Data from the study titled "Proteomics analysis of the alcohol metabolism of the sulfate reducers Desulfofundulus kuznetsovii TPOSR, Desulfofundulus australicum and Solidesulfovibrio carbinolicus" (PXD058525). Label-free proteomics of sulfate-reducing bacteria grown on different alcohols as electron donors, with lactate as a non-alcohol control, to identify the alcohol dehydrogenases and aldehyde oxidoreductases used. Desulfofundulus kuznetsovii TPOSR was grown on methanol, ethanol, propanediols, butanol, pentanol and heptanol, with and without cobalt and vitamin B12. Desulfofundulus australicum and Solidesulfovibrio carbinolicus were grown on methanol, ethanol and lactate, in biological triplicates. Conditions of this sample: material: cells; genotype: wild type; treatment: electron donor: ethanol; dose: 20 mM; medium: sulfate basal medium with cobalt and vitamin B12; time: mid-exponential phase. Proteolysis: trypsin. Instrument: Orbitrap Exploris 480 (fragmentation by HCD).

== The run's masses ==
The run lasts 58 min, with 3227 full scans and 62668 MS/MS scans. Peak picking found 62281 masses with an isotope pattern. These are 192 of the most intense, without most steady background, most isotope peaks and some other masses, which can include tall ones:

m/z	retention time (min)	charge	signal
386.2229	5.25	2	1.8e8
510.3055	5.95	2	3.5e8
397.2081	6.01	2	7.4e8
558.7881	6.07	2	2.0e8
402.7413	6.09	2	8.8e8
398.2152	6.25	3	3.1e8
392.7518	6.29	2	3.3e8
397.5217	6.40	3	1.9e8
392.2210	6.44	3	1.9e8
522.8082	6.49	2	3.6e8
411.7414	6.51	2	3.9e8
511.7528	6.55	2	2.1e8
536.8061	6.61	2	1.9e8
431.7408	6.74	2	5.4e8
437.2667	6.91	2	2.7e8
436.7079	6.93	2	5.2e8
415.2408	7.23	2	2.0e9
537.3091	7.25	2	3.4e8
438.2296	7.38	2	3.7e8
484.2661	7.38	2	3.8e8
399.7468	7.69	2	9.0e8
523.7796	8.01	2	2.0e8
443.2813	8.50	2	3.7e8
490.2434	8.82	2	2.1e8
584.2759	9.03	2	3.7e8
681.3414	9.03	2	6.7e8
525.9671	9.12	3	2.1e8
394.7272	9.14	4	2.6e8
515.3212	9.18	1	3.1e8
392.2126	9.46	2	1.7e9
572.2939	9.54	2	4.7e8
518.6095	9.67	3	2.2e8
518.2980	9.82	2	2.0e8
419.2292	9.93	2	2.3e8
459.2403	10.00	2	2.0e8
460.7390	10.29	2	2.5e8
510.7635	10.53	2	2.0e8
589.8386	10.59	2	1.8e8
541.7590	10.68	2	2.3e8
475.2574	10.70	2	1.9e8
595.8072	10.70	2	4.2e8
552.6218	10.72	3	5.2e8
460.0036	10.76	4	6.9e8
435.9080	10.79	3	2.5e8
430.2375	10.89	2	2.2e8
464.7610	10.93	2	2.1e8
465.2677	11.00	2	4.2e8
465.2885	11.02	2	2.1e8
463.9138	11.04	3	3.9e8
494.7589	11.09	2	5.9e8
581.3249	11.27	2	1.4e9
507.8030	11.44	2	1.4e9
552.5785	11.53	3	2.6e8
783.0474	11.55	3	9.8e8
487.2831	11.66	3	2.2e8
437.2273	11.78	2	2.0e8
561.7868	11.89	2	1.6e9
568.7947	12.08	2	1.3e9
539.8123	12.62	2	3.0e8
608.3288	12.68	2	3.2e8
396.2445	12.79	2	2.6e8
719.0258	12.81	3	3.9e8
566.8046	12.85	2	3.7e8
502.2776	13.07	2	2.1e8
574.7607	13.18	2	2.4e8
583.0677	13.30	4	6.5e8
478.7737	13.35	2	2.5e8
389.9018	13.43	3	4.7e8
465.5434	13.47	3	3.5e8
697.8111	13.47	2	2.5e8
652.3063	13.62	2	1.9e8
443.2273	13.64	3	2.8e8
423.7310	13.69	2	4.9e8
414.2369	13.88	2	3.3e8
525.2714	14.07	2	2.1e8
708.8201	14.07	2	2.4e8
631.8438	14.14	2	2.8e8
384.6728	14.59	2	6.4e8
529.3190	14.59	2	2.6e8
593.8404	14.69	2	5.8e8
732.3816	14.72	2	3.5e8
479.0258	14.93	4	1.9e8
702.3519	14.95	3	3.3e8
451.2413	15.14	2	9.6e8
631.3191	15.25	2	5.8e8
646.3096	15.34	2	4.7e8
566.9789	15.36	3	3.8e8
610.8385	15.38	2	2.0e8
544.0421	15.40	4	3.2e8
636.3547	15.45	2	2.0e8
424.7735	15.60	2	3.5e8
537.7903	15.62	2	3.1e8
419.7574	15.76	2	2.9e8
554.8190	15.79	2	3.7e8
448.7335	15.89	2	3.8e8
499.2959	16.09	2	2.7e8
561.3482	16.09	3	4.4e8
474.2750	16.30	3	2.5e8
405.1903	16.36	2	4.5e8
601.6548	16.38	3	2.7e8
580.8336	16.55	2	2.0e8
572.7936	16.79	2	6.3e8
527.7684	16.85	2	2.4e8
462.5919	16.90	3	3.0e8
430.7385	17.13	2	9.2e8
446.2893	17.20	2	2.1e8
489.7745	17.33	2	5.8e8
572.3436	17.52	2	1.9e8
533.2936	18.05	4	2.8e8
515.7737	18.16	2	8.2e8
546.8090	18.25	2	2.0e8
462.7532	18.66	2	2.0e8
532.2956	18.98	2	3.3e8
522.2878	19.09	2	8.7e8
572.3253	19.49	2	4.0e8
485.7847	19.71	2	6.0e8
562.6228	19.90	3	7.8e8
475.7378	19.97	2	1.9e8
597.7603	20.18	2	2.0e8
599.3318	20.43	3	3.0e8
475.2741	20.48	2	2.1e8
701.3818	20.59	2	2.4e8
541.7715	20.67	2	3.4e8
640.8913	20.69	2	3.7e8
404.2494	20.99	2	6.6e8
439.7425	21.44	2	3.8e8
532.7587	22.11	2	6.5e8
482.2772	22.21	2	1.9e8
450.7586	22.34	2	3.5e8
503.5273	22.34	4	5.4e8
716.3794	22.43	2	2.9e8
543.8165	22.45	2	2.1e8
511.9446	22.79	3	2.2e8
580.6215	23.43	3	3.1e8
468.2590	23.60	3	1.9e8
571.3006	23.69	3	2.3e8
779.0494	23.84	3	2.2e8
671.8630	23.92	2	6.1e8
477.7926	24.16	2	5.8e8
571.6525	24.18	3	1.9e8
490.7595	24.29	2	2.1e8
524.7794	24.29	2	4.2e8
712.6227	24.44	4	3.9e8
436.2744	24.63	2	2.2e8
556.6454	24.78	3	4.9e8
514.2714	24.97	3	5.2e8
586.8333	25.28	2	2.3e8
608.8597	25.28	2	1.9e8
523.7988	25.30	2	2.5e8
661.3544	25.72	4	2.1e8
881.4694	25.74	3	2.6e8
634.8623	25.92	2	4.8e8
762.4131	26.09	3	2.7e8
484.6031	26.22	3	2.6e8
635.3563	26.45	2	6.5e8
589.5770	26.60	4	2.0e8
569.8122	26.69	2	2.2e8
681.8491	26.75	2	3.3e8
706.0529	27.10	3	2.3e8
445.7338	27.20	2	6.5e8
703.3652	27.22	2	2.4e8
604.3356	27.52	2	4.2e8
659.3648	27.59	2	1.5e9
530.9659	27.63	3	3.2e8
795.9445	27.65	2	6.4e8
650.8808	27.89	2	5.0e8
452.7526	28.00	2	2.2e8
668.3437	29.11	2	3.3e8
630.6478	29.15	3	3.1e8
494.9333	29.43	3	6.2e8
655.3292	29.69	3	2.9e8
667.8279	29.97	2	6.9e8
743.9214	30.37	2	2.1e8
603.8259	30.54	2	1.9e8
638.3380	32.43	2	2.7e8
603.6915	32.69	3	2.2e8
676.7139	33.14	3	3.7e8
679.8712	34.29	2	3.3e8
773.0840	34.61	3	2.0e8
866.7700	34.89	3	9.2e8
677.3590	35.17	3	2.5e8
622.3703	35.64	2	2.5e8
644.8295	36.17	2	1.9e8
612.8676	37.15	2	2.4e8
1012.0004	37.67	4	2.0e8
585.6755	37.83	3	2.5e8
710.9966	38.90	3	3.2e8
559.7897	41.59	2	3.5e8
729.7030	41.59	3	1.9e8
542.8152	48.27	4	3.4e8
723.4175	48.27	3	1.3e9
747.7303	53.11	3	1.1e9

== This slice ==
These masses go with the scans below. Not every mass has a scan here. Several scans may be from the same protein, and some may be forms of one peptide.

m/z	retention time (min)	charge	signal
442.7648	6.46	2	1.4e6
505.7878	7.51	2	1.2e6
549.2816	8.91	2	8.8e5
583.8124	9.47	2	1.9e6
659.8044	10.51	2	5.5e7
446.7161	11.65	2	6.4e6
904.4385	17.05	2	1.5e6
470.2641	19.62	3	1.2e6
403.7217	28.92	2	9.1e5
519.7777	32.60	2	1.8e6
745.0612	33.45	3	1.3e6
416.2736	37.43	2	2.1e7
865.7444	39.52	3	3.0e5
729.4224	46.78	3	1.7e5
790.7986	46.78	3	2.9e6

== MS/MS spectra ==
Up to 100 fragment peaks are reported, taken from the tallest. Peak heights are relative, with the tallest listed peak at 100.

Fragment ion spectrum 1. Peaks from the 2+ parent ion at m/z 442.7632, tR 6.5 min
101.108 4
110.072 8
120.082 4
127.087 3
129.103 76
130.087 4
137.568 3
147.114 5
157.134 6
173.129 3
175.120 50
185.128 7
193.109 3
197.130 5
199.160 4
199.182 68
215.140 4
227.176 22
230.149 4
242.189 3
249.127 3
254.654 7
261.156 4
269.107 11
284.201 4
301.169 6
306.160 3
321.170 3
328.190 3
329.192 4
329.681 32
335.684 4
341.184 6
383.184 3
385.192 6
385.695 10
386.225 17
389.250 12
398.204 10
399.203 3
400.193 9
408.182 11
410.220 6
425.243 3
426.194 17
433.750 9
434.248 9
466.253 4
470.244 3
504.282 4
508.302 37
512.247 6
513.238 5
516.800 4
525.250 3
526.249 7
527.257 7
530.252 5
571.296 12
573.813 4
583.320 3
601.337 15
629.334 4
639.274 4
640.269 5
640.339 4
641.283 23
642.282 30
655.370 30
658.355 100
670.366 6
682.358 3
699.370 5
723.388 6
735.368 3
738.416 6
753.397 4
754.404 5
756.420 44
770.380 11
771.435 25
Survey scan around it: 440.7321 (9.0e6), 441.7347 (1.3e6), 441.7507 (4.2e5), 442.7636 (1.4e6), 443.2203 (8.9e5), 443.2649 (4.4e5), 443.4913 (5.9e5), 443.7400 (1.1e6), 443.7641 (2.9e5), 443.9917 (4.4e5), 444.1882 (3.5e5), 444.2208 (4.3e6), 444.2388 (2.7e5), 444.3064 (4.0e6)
Ion assignments:
ion	m/z
y1	147.114
y2	261.156
y3	389.250
y4	504.282
y5	601.337
y5++	301.169
y6	658.355
y6++	329.681
y7	771.435
y7++	386.225
b2	227.176
b3	284.201
b7	738.416
y1-H2O	129.103
y1-NH3	130.087
y5-H2O	583.320
y6-H2O	640.339
y6-NH3++	321.170
y7-NH3	754.404
a2	199.182
p-H2O++	433.750
p-NH3++	434.248
int PDK	341.184
int GPDK	398.204
K immonium	101.108
Top candidate: LLGPDKNK
How sure: 90%

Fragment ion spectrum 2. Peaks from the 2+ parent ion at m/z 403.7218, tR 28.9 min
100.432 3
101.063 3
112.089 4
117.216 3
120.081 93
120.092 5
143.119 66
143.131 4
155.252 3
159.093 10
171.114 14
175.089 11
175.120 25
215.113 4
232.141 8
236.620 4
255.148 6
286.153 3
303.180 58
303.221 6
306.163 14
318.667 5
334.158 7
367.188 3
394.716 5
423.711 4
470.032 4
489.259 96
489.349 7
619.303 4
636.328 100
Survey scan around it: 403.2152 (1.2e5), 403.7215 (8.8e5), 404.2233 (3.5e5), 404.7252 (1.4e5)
Ion assignments:
ion	m/z
y1	175.120
y2	232.141
y3	303.180
y4	489.259
y5	636.328
y5++	318.667
b2	171.114
y2-NH3	215.113
y3-NH3	286.153
y4-NH3++	236.620
y5-NH3	619.303
a2	143.119
p-H2O++	394.716
int FW-CO	306.163
int FW	334.158
R-NH3 immonium	112.089
F immonium	120.081
W immonium	159.093
Top candidate: GLFWAGR
How sure: 99%

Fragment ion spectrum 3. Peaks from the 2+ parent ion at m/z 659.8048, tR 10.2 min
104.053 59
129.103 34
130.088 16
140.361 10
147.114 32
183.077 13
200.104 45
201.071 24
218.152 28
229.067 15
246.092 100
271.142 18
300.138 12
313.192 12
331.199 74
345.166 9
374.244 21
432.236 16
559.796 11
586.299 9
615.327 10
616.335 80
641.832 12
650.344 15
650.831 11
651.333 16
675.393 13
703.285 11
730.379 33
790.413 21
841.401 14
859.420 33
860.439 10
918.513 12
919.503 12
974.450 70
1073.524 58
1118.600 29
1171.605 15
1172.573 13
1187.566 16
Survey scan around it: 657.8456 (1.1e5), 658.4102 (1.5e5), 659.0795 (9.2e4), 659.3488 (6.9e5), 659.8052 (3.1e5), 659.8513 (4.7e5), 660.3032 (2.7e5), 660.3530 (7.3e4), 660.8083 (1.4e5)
Ion assignments:
ion	m/z
y1	147.114
y3	331.199
y6	616.335
y7	730.379
y8	859.420
y9	974.450
y10	1073.524
y11	1187.566
b2	246.092
b3	345.166
b6	703.285
y1-H2O	129.103
y1-NH3	130.088
y3-H2O	313.192
y8-H2O	841.401
b2-NH3	229.067
M immonium	104.053
Top candidate: MNVDENPSTPSK
How sure: 99%

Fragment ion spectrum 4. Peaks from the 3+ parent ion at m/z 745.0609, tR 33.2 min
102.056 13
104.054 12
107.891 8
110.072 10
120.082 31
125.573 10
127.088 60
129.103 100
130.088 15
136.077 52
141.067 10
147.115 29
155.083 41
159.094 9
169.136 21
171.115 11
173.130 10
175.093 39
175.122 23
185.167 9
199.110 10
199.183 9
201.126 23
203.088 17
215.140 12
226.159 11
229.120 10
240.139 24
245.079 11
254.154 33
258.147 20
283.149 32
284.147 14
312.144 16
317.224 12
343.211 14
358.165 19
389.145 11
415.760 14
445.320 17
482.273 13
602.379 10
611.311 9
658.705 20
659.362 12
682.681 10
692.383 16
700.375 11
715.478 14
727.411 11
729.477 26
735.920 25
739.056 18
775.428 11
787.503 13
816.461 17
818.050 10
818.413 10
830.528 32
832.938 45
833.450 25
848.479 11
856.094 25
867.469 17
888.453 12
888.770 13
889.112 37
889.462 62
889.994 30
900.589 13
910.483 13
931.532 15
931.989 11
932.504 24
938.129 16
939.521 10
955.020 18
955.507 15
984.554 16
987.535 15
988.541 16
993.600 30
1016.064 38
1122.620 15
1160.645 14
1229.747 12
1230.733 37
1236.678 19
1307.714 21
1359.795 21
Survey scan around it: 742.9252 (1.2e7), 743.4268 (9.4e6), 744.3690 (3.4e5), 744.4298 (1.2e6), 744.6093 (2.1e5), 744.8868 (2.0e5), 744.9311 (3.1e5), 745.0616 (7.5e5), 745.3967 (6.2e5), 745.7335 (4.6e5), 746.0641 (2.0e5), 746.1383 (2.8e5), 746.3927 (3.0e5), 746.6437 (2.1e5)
Ion assignments:
ion	m/z
y1	147.115
y3	317.224
y4	445.320
y7	729.477
y8	830.528
y8++	415.760
y9	993.600
y10	1122.620
y11	1236.678
y12	1307.714
y14++	775.428
y15++	832.938
y18++	987.535
y19++	1016.064
b2	203.088
y1-H2O	129.103
y1-NH3	130.088
y2-NH3	201.126
a2	175.093
p-H2O+++	739.056
int GPV	254.154
int IDE	358.165
E immonium	102.056
M immonium	104.054
Y immonium	136.077
Top candidate: AMGPVIDELANEYTGQVKVAK
How sure: 99%

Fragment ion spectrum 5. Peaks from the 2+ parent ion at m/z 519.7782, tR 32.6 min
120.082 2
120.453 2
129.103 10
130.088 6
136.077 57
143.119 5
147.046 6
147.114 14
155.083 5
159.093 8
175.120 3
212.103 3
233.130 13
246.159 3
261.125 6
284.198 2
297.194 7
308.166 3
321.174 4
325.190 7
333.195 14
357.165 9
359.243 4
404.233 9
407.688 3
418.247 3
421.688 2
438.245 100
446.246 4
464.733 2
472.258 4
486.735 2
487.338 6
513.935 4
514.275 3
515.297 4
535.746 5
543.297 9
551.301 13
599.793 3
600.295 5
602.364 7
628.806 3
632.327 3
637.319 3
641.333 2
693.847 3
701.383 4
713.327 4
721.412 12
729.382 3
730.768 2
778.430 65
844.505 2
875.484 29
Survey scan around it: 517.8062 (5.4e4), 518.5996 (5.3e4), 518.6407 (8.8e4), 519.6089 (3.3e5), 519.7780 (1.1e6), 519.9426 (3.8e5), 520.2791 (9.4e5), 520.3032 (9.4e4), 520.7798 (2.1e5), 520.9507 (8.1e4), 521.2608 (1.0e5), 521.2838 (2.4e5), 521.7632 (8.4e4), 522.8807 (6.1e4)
Ion assignments:
ion	m/z
y1	147.114
y2	333.195
y3	404.233
y4	551.301
y6	721.412
y7	778.430
y8	875.484
y8++	438.245
b2	261.125
y1-H2O	129.103
y1-NH3	130.088
a2	233.130
int PG	155.083
int PGG	212.103
int PGGI	325.190
int PGGIF	472.258
int PGGIFA	543.297
F immonium	120.082
Y immonium	136.077
W immonium	159.093
Top candidate: YPGGIFAWK
How sure: 99%

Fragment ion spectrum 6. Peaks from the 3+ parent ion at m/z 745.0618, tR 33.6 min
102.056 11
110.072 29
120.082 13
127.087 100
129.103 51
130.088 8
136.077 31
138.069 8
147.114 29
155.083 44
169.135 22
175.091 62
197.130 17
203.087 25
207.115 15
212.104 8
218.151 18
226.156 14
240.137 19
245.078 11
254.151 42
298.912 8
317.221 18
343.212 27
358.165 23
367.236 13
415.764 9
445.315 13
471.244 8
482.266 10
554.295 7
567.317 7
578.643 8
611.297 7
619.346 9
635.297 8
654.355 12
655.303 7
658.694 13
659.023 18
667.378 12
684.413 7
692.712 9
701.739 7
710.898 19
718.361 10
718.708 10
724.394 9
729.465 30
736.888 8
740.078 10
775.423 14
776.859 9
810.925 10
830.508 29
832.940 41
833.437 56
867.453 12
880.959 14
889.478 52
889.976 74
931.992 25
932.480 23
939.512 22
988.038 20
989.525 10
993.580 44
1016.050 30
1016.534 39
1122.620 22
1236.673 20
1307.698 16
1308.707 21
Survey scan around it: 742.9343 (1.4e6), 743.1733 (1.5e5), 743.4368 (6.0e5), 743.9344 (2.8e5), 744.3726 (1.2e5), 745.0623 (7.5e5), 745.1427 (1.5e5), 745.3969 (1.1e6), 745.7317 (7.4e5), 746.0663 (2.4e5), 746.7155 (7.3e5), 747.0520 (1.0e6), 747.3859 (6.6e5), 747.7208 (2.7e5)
The same precursor as scan 4 and at about the same time. The peaks in common include scan 4's y8++, y9, y10, y11, y12, y14++, y15++ and y19++.
Ion assignments:
ion	m/z
y1	147.114
y2	218.151
y3	317.221
y4	445.315
y7	729.465
y8	830.508
y8++	415.764
y9	993.580
y10	1122.620
y11	1236.673
y12	1307.698
y12++	654.355
y13++	710.898
y14++	775.423
y15++	832.940
y16++	889.478
y18+++	658.694
y19++	1016.050
b2	203.087
y1-H2O	129.103
y1-NH3	130.088
y16-NH3++	880.959
a2	175.091
int GPV	254.151
int IDE	358.165
int GPVI	367.236
E immonium	102.056
Y immonium	136.077
y18+++ 13C	659.023
y15++ 13C	833.437
y16++ 13C	889.976
y12 13C	1308.707
Top candidate: AMGPVIDELANEYTGQVKVAK
How sure: 99%

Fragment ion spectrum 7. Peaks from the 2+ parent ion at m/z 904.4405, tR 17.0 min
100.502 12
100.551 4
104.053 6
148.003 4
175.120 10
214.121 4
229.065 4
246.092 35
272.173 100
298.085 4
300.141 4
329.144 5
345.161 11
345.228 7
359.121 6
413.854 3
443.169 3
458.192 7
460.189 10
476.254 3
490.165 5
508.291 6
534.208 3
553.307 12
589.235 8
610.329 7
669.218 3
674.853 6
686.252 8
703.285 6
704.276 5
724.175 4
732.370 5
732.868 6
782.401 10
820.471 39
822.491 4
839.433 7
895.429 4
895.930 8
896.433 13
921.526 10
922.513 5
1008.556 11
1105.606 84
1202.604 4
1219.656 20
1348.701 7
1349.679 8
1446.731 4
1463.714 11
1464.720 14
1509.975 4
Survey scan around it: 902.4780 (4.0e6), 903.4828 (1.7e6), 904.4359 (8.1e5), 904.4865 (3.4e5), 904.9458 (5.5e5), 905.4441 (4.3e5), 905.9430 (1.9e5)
Compared with scan 3, this peptide measures about 489.27 Da heavier. Recurring here: that scan's b2, b3 and b6. Shifted by that mass: that scan's y3 to 820.471 (y7 here), y6 to 1105.606 (y10 here), y7 to 1219.656 (y11 here), y8 to 1348.701 (y12 here), y9 to 1463.714 (y13 here).
Ion assignments:
ion	m/z
y1	175.120
y3	345.228
y4	508.291
y7	820.471
y8	921.526
y9	1008.556
y10	1105.606
y10++	553.307
y11	1219.656
y11++	610.329
y12	1348.701
y12++	674.853
y13	1463.714
y13++	732.370
b2	246.092
b3	345.161
b4	460.189
b5	589.235
b6	703.285
b2-NH3	229.065
b4-NH3	443.169
b6-NH3	686.252
p-H2O++	895.429
p-NH3++	895.930
int NV	214.121
int DEN	359.121
int NVDE	458.192
int PSKY	476.254
M immonium	104.053
y13++ 13C	732.868
p-NH3++ 13C	896.433
y13 13C	1464.720
Top candidate: MNVDENPSTPSKYGIR
How sure: 99%

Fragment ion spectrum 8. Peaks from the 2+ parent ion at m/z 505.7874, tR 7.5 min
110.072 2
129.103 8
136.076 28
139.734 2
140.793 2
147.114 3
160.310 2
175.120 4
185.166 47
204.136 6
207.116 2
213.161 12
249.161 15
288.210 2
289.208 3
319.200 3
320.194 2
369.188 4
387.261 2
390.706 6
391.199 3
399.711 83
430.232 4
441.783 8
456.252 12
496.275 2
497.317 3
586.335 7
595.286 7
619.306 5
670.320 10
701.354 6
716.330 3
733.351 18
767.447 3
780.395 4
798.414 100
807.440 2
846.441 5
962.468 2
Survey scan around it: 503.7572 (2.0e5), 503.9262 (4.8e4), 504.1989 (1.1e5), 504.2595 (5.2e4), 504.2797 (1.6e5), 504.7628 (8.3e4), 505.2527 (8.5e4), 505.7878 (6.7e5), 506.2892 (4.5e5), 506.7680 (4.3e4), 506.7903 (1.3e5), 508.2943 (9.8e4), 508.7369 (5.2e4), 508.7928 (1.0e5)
Ion assignments:
ion	m/z
y1	147.114
y2	204.136
y4	430.232
y5	586.335
y6	701.354
y7	798.414
y7++	399.711
y8++	456.252
b2	213.161
b7	807.440
y1-H2O	129.103
y7-H2O++	390.706
y7-NH3++	391.199
a2	185.166
int PDR	369.188
int PDRPE	595.286
Top candidate: VLPDRPEGK
How sure: 99%

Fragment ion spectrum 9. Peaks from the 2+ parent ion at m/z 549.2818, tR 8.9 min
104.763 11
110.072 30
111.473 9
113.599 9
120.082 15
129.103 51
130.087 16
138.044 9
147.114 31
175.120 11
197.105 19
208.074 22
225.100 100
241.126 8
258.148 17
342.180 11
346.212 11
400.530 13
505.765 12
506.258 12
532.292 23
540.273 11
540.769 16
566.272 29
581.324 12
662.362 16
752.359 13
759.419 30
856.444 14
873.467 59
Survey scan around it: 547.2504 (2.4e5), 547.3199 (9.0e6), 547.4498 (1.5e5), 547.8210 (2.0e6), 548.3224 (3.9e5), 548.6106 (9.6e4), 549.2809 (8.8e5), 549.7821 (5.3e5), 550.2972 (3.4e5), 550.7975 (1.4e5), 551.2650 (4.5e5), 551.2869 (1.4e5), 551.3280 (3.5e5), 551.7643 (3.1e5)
Ion assignments:
ion	m/z
y1	147.114
y3	346.212
y4	532.292
y7	759.419
y8	873.467
y9++	505.765
b2	225.100
b6	566.272
b7	752.359
y1-H2O	129.103
y1-NH3	130.087
y2-NH3	258.148
y8-NH3	856.444
a2	197.105
p-H2O++	540.273
p-NH3++	540.769
int NGAV	342.180
H immonium	110.072
Top candidate: SHNGAVWAQK
How sure: 99%

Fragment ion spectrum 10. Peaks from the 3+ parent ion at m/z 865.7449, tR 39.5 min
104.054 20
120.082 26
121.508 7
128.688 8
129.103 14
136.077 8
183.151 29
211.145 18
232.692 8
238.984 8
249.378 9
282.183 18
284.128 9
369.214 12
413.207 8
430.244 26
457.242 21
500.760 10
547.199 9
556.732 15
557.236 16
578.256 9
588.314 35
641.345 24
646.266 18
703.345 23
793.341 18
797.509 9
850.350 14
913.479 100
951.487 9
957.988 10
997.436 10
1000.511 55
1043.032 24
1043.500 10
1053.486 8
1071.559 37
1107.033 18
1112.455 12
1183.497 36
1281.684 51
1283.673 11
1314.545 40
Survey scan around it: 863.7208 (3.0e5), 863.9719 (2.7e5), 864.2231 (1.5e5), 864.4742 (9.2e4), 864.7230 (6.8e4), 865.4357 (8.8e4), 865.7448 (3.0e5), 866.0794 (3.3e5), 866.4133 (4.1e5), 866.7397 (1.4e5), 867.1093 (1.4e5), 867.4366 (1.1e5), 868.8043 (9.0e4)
Ion assignments:
ion	m/z
y4	430.244
y6	588.314
y7	703.345
y9	913.479
y9++	457.242
y10	1000.511
y10++	500.760
y11	1071.559
y13	1281.684
y13++	641.345
b4	547.199
b5	646.266
b6	793.341
b7	850.350
b8	997.436
b9	1112.455
b9++	556.732
b10	1183.497
b11	1314.545
int PL-CO	183.151
int PL	211.145
int PLA	282.183
int PLAS	369.214
int SPLD	413.207
M immonium	104.054
F immonium	120.082
Y immonium	136.077
b9++ 13C	557.236
Top candidate: MYHDVFGFDAMPLASPLDSAPGTR
How sure: 99%

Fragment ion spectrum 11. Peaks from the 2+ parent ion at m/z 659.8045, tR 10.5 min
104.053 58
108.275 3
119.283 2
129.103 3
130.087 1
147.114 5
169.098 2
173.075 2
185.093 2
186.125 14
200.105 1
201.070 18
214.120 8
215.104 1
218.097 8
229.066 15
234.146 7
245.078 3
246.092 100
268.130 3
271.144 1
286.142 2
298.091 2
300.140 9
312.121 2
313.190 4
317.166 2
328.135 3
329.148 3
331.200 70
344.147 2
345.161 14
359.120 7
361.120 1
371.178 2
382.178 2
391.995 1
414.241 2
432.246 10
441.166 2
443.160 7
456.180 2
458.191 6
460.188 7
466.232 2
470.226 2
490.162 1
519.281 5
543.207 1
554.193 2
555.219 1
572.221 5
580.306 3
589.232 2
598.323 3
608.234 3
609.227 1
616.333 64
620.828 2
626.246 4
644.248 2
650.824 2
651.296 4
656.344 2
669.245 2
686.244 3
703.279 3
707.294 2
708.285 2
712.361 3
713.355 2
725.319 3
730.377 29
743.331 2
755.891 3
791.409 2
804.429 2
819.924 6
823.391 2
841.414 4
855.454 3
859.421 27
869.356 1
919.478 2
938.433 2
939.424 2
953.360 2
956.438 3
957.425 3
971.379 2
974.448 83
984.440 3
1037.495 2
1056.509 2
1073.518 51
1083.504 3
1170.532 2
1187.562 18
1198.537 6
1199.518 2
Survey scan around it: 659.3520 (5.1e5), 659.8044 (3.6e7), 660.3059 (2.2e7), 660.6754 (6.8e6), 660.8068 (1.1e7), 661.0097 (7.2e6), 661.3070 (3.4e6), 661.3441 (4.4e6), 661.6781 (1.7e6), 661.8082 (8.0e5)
Same precursor as scan 3 and at about the same time. Recurring here: scan 3's y1, y3, y6, y7, y8, y9, y10 and y11.
Ion assignments:
ion	m/z
y1	147.114
y2	234.146
y3	331.200
y4	432.246
y5	519.281
y6	616.333
y7	730.377
y8	859.421
y9	974.448
y10	1073.518
y11	1187.562
b2	246.092
b3	345.161
b4	460.188
b5	589.232
b6	703.279
y1-H2O	129.103
y1-NH3	130.087
y3-H2O	313.190
y4-H2O	414.241
y6-H2O	598.323
y7-H2O	712.361
y7-NH3	713.355
y8-H2O	841.414
y9-H2O	956.438
y9-NH3	957.425
y11-NH3	1170.532
b2-NH3	229.066
b3-NH3	328.135
b4-NH3	443.160
b6-NH3	686.244
b8-H2O	869.356
b9-NH3	971.379
a2	218.097
a3	317.166
p-NH3++	651.296
int PS	185.093
int NV-CO	186.125
int NV	214.120
int VD	215.104
int DE	245.078
int PST-H2O	268.130
int PST	286.142
int NVD	329.148
int VDE	344.147
int DEN	359.120
int NVDE	458.191
int PSTPS	470.226
M immonium	104.053
Top candidate: MNVDENPSTPSK
How sure: 99%

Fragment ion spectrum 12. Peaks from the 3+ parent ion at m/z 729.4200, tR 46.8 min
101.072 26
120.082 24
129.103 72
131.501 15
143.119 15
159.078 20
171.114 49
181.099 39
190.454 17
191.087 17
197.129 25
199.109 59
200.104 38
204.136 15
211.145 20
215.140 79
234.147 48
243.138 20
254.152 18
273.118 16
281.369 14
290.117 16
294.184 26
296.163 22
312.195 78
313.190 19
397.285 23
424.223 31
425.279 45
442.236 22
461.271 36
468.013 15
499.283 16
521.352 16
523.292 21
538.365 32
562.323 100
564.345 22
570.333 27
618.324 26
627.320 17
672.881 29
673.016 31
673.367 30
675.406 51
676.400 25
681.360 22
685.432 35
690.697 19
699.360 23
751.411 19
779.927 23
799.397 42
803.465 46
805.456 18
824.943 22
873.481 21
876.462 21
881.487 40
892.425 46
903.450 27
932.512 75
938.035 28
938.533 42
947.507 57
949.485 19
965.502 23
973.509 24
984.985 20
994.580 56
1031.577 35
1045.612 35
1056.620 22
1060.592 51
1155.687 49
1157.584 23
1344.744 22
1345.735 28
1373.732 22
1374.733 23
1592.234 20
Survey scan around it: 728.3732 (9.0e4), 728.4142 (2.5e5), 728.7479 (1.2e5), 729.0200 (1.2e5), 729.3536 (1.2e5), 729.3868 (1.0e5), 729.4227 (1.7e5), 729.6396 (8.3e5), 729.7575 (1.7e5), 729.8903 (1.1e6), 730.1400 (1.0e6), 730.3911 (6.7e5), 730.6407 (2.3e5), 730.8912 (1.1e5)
Ion assignments:
ion	m/z
y2	234.147
y5	461.271
y6	562.323
y7	675.406
y8	803.465
y9	932.512
y10	1031.577
y14	1373.732
y15++	751.411
y16++	824.943
y17++	881.487
y18++	938.035
y19++	994.580
b2	199.109
b3	312.195
b4	425.279
b5	538.365
b6	685.432
b10	1056.620
b11	1155.687
y1-H2O	129.103
b2-H2O	181.099
b3-H2O	294.184
a2	171.114
a4	397.285
int TG	159.078
int TL-H2O	197.129
int TL	215.140
Q immonium	101.072
F immonium	120.082
y18++ 13C	938.533
y14 13C	1374.733
Top candidate: PTLILFKGGEVVEQITGAVSK
How sure: 99%

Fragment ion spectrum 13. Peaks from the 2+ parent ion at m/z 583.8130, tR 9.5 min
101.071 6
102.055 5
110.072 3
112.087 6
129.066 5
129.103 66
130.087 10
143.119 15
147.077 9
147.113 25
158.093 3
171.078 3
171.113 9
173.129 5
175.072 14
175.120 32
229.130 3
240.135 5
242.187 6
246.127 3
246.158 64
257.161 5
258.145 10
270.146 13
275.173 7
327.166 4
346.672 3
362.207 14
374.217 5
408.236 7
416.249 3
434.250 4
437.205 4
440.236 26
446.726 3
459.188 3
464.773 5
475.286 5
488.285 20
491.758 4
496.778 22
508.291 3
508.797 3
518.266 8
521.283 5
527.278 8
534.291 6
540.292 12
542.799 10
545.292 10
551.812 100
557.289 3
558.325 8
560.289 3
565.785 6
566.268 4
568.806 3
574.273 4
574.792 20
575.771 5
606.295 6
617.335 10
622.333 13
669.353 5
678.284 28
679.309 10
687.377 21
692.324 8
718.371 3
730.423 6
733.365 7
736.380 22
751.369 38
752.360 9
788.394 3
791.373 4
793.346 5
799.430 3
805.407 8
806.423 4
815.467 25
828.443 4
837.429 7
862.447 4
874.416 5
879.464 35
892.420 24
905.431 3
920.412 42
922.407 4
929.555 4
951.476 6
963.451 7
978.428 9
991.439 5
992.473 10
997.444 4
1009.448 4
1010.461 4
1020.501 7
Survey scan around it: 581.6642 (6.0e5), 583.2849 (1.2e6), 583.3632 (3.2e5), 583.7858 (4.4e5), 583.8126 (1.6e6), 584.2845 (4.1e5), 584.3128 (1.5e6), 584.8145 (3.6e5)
Ion assignments:
ion	m/z
y1	147.113
y2	275.173
y3	362.207
y4	475.286
y5	622.333
y6	751.369
y7	879.464
y7++	440.236
y8++	496.778
y9++	540.292
b2	175.072
b4	416.249
b5	545.292
b6	692.324
b6++	346.672
b7	805.407
b8++	446.726
b9	1020.501
y1-H2O	129.103
y1-NH3	130.087
y2-H2O	257.161
y2-NH3	258.145
y5-CH4SO	558.325
y6-H2O	733.365
y7-CH4SO	815.467
y7-NH3	862.447
y7-CH4SO++	408.236
b3-H2O	270.146
b5-H2O	527.278
b7-NH3	788.394
a2	147.077
p-CH4SO++	551.812
p-H2O++	574.792
int IKEM(+15.99)	518.266
Q immonium	101.071
E immonium	102.055
Top candidate: SSIKEM(+15.99)LSQK
How sure: 99%
Looks chimeric with: ESNTGGTFAQR [z=2] - y1 175.120, y3 374.217, y4 521.283, y7 736.380, y8 837.429

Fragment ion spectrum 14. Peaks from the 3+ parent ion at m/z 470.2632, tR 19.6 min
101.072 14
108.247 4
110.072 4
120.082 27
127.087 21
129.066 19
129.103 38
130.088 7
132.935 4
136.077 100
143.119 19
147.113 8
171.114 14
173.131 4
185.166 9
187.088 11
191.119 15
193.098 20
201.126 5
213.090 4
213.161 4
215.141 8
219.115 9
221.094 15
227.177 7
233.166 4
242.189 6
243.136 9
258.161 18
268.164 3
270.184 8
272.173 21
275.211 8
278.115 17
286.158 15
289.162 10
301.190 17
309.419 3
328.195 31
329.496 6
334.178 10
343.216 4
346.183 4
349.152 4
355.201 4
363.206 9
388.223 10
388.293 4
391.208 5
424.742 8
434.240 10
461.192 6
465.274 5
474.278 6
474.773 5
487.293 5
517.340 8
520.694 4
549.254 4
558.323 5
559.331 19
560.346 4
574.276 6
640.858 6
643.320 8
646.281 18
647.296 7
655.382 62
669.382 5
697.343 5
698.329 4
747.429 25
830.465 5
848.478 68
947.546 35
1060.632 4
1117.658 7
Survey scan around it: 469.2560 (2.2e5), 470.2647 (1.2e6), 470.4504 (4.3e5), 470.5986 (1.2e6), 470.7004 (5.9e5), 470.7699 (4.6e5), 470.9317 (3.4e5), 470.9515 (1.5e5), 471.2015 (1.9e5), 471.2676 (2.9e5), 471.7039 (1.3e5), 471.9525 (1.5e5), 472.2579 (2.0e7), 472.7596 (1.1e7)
Ion assignments:
ion	m/z
y1	147.113
y2	275.211
y3	388.293
y4	517.340
y6	747.429
y7	848.478
y7++	424.742
y8	947.546
y8++	474.278
y9	1060.632
y10	1117.658
y10++	559.331
y11++	640.858
y12++	669.382
b2	129.066
b4	349.152
y1-H2O	129.103
y1-NH3	130.088
y7-H2O	830.465
y8-H2O++	465.274
a2	101.072
int GLV	270.184
int GYG	278.115
int YGL	334.178
int TTEE	461.192
Y immonium	136.077
Top candidate: AGYGLVTTEELKK
How sure: 99%

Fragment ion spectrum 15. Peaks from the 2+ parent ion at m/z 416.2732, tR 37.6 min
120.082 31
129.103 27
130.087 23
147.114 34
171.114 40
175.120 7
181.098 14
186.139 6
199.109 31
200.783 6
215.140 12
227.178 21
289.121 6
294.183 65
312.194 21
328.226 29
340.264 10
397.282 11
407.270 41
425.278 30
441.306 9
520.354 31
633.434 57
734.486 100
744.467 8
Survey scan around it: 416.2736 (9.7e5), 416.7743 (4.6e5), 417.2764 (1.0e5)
Ion assignments:
ion	m/z
y1	147.114
y2	294.183
y3	407.270
y4	520.354
y5	633.434
y6	734.486
b2	199.109
b3	312.194
b4	425.278
y1-H2O	129.103
y1-NH3	130.087
b2-H2O	181.098
a2	171.114
a4	397.282
int TL	215.140
int LI	227.178
int TLI	328.226
int LIL	340.264
F immonium	120.082
Top candidate: PTLILFK
How sure: 50%
Other possibilities: PTLIIFK, 50%
The I/L forms fit the peaks equally well.

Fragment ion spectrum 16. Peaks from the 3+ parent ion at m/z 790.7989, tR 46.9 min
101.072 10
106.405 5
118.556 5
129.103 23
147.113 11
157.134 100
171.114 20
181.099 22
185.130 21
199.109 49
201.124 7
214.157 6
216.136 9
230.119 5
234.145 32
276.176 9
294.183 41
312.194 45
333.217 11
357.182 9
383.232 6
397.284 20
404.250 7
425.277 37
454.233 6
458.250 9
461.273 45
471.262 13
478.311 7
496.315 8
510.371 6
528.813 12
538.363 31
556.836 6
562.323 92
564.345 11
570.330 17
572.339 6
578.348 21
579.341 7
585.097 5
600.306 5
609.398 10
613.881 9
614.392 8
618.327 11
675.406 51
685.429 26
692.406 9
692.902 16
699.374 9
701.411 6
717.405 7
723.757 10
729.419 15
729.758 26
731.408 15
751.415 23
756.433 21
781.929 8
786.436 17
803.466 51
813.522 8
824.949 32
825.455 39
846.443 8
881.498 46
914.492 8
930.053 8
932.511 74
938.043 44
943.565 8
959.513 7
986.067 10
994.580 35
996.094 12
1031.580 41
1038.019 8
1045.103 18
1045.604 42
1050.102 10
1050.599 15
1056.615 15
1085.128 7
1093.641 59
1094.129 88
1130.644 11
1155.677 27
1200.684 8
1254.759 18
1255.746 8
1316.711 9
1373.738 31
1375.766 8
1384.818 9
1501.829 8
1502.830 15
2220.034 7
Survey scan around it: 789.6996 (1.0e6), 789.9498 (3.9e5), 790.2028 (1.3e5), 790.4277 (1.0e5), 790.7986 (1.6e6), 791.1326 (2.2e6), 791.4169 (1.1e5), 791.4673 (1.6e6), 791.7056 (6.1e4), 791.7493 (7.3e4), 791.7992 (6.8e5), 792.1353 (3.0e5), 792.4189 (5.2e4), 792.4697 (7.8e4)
Compared with scan 12, the neutral mass is about 184.14 Da heavier. The two peak together, so the shorter may have broken off the longer in the ion source. Recurring here: that scan's y9, y10, y14, y15++, y16++, y17++, y18++ and y19++.
Ion assignments:
ion	m/z
y1	147.113
y2	234.145
y3	333.217
y4	404.250
y5	461.273
y6	562.323
y7	675.406
y8	803.466
y9	932.511
y10	1031.580
y11	1130.644
y13	1316.711
y14	1373.738
y15	1501.829
y15++	751.415
y16++	824.949
y17++	881.498
y18++	938.043
y19++	994.580
y20++	1045.103
y21++	1093.641
y21+++	729.419
b2	185.130
b4	383.232
b5	496.315
b6	609.398
y1-H2O	129.103
y2-H2O	216.136
y8-NH3	786.436
y9-H2O	914.492
y9-NH3++	458.250
y19-NH3++	986.067
y21-NH3++	1085.128
b5-H2O	478.311
a2	157.134
int AV	171.114
int PT-H2O	181.099
int PT	199.109
int IPT-H2O	294.183
int IPT	312.194
int VEQ	357.182
int IPTL	425.277
int PTLIL	538.363
int PTLILF	685.429
Q immonium	101.072
y21+++ 13C	729.758
y16++ 13C	825.455
y20++ 13C	1045.604
Top candidate: AIPTLILFKGGEVVEQITGAVSK
How sure: 99%

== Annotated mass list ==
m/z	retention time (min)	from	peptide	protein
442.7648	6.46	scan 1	LLGPDKNK	Methylamine utilization protein (A0A4P6HS95)
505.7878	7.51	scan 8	VLPDRPEGK	murB
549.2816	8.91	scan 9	SHNGAVWAQK	Methylamine utilization protein (A0A4P6HS95)
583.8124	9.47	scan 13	SSIKEM(+15.99)LSQK	trxA
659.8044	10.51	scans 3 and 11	MNVDENPSTPSK	trxA
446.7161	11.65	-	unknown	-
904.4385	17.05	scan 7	MNVDENPSTPSKYGIR	trxA
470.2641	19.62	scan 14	AGYGLVTTEELKK	Methylamine utilization protein (A0A4P6HS95)
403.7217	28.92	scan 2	GLFWAGR	murB
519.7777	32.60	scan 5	YPGGIFAWK	Methylamine utilization protein (A0A4P6HS95)
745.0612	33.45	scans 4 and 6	AMGPVIDELANEYTGQVKVAK	trxA
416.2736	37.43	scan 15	PTLILFK (I or L uncertain)	trxA
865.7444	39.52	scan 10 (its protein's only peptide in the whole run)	MYHDVFGFDAMPLASPLDSAPGTR	Uncharacterized protein (A0A4P6HH68) (rests on one peptide)
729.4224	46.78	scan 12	PTLILFKGGEVVEQITGAVSK	trxA
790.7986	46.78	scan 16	AIPTLILFKGGEVVEQITGAVSK	trxA

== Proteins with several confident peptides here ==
- Scans 1, 5, 9 and 14: 4 peptides of Methylamine utilization protein (C3Y92_13750, A0A4P6HS95, Solidesulfovibrio carbinolicus). These scans cover residues 206-218, 275-282, 296-305 and 314-322 of its 332 residues.
- Scans 2 and 8: 2 peptides of UDP-N-acetylenolpyruvoylglucosamine reductase (murB, A0A4P6HI21, Solidesulfovibrio carbinolicus). These scans cover residues 80-88 and 154-160 of its 295 residues.
- Scans 3, 4, 6, 7, 11, 12, 13, 15 and 16: 7 peptides of Thioredoxin (trxA, A0A4P6HNJ5, Solidesulfovibrio carbinolicus). These scans cover residues 35-104 of its 106 residues.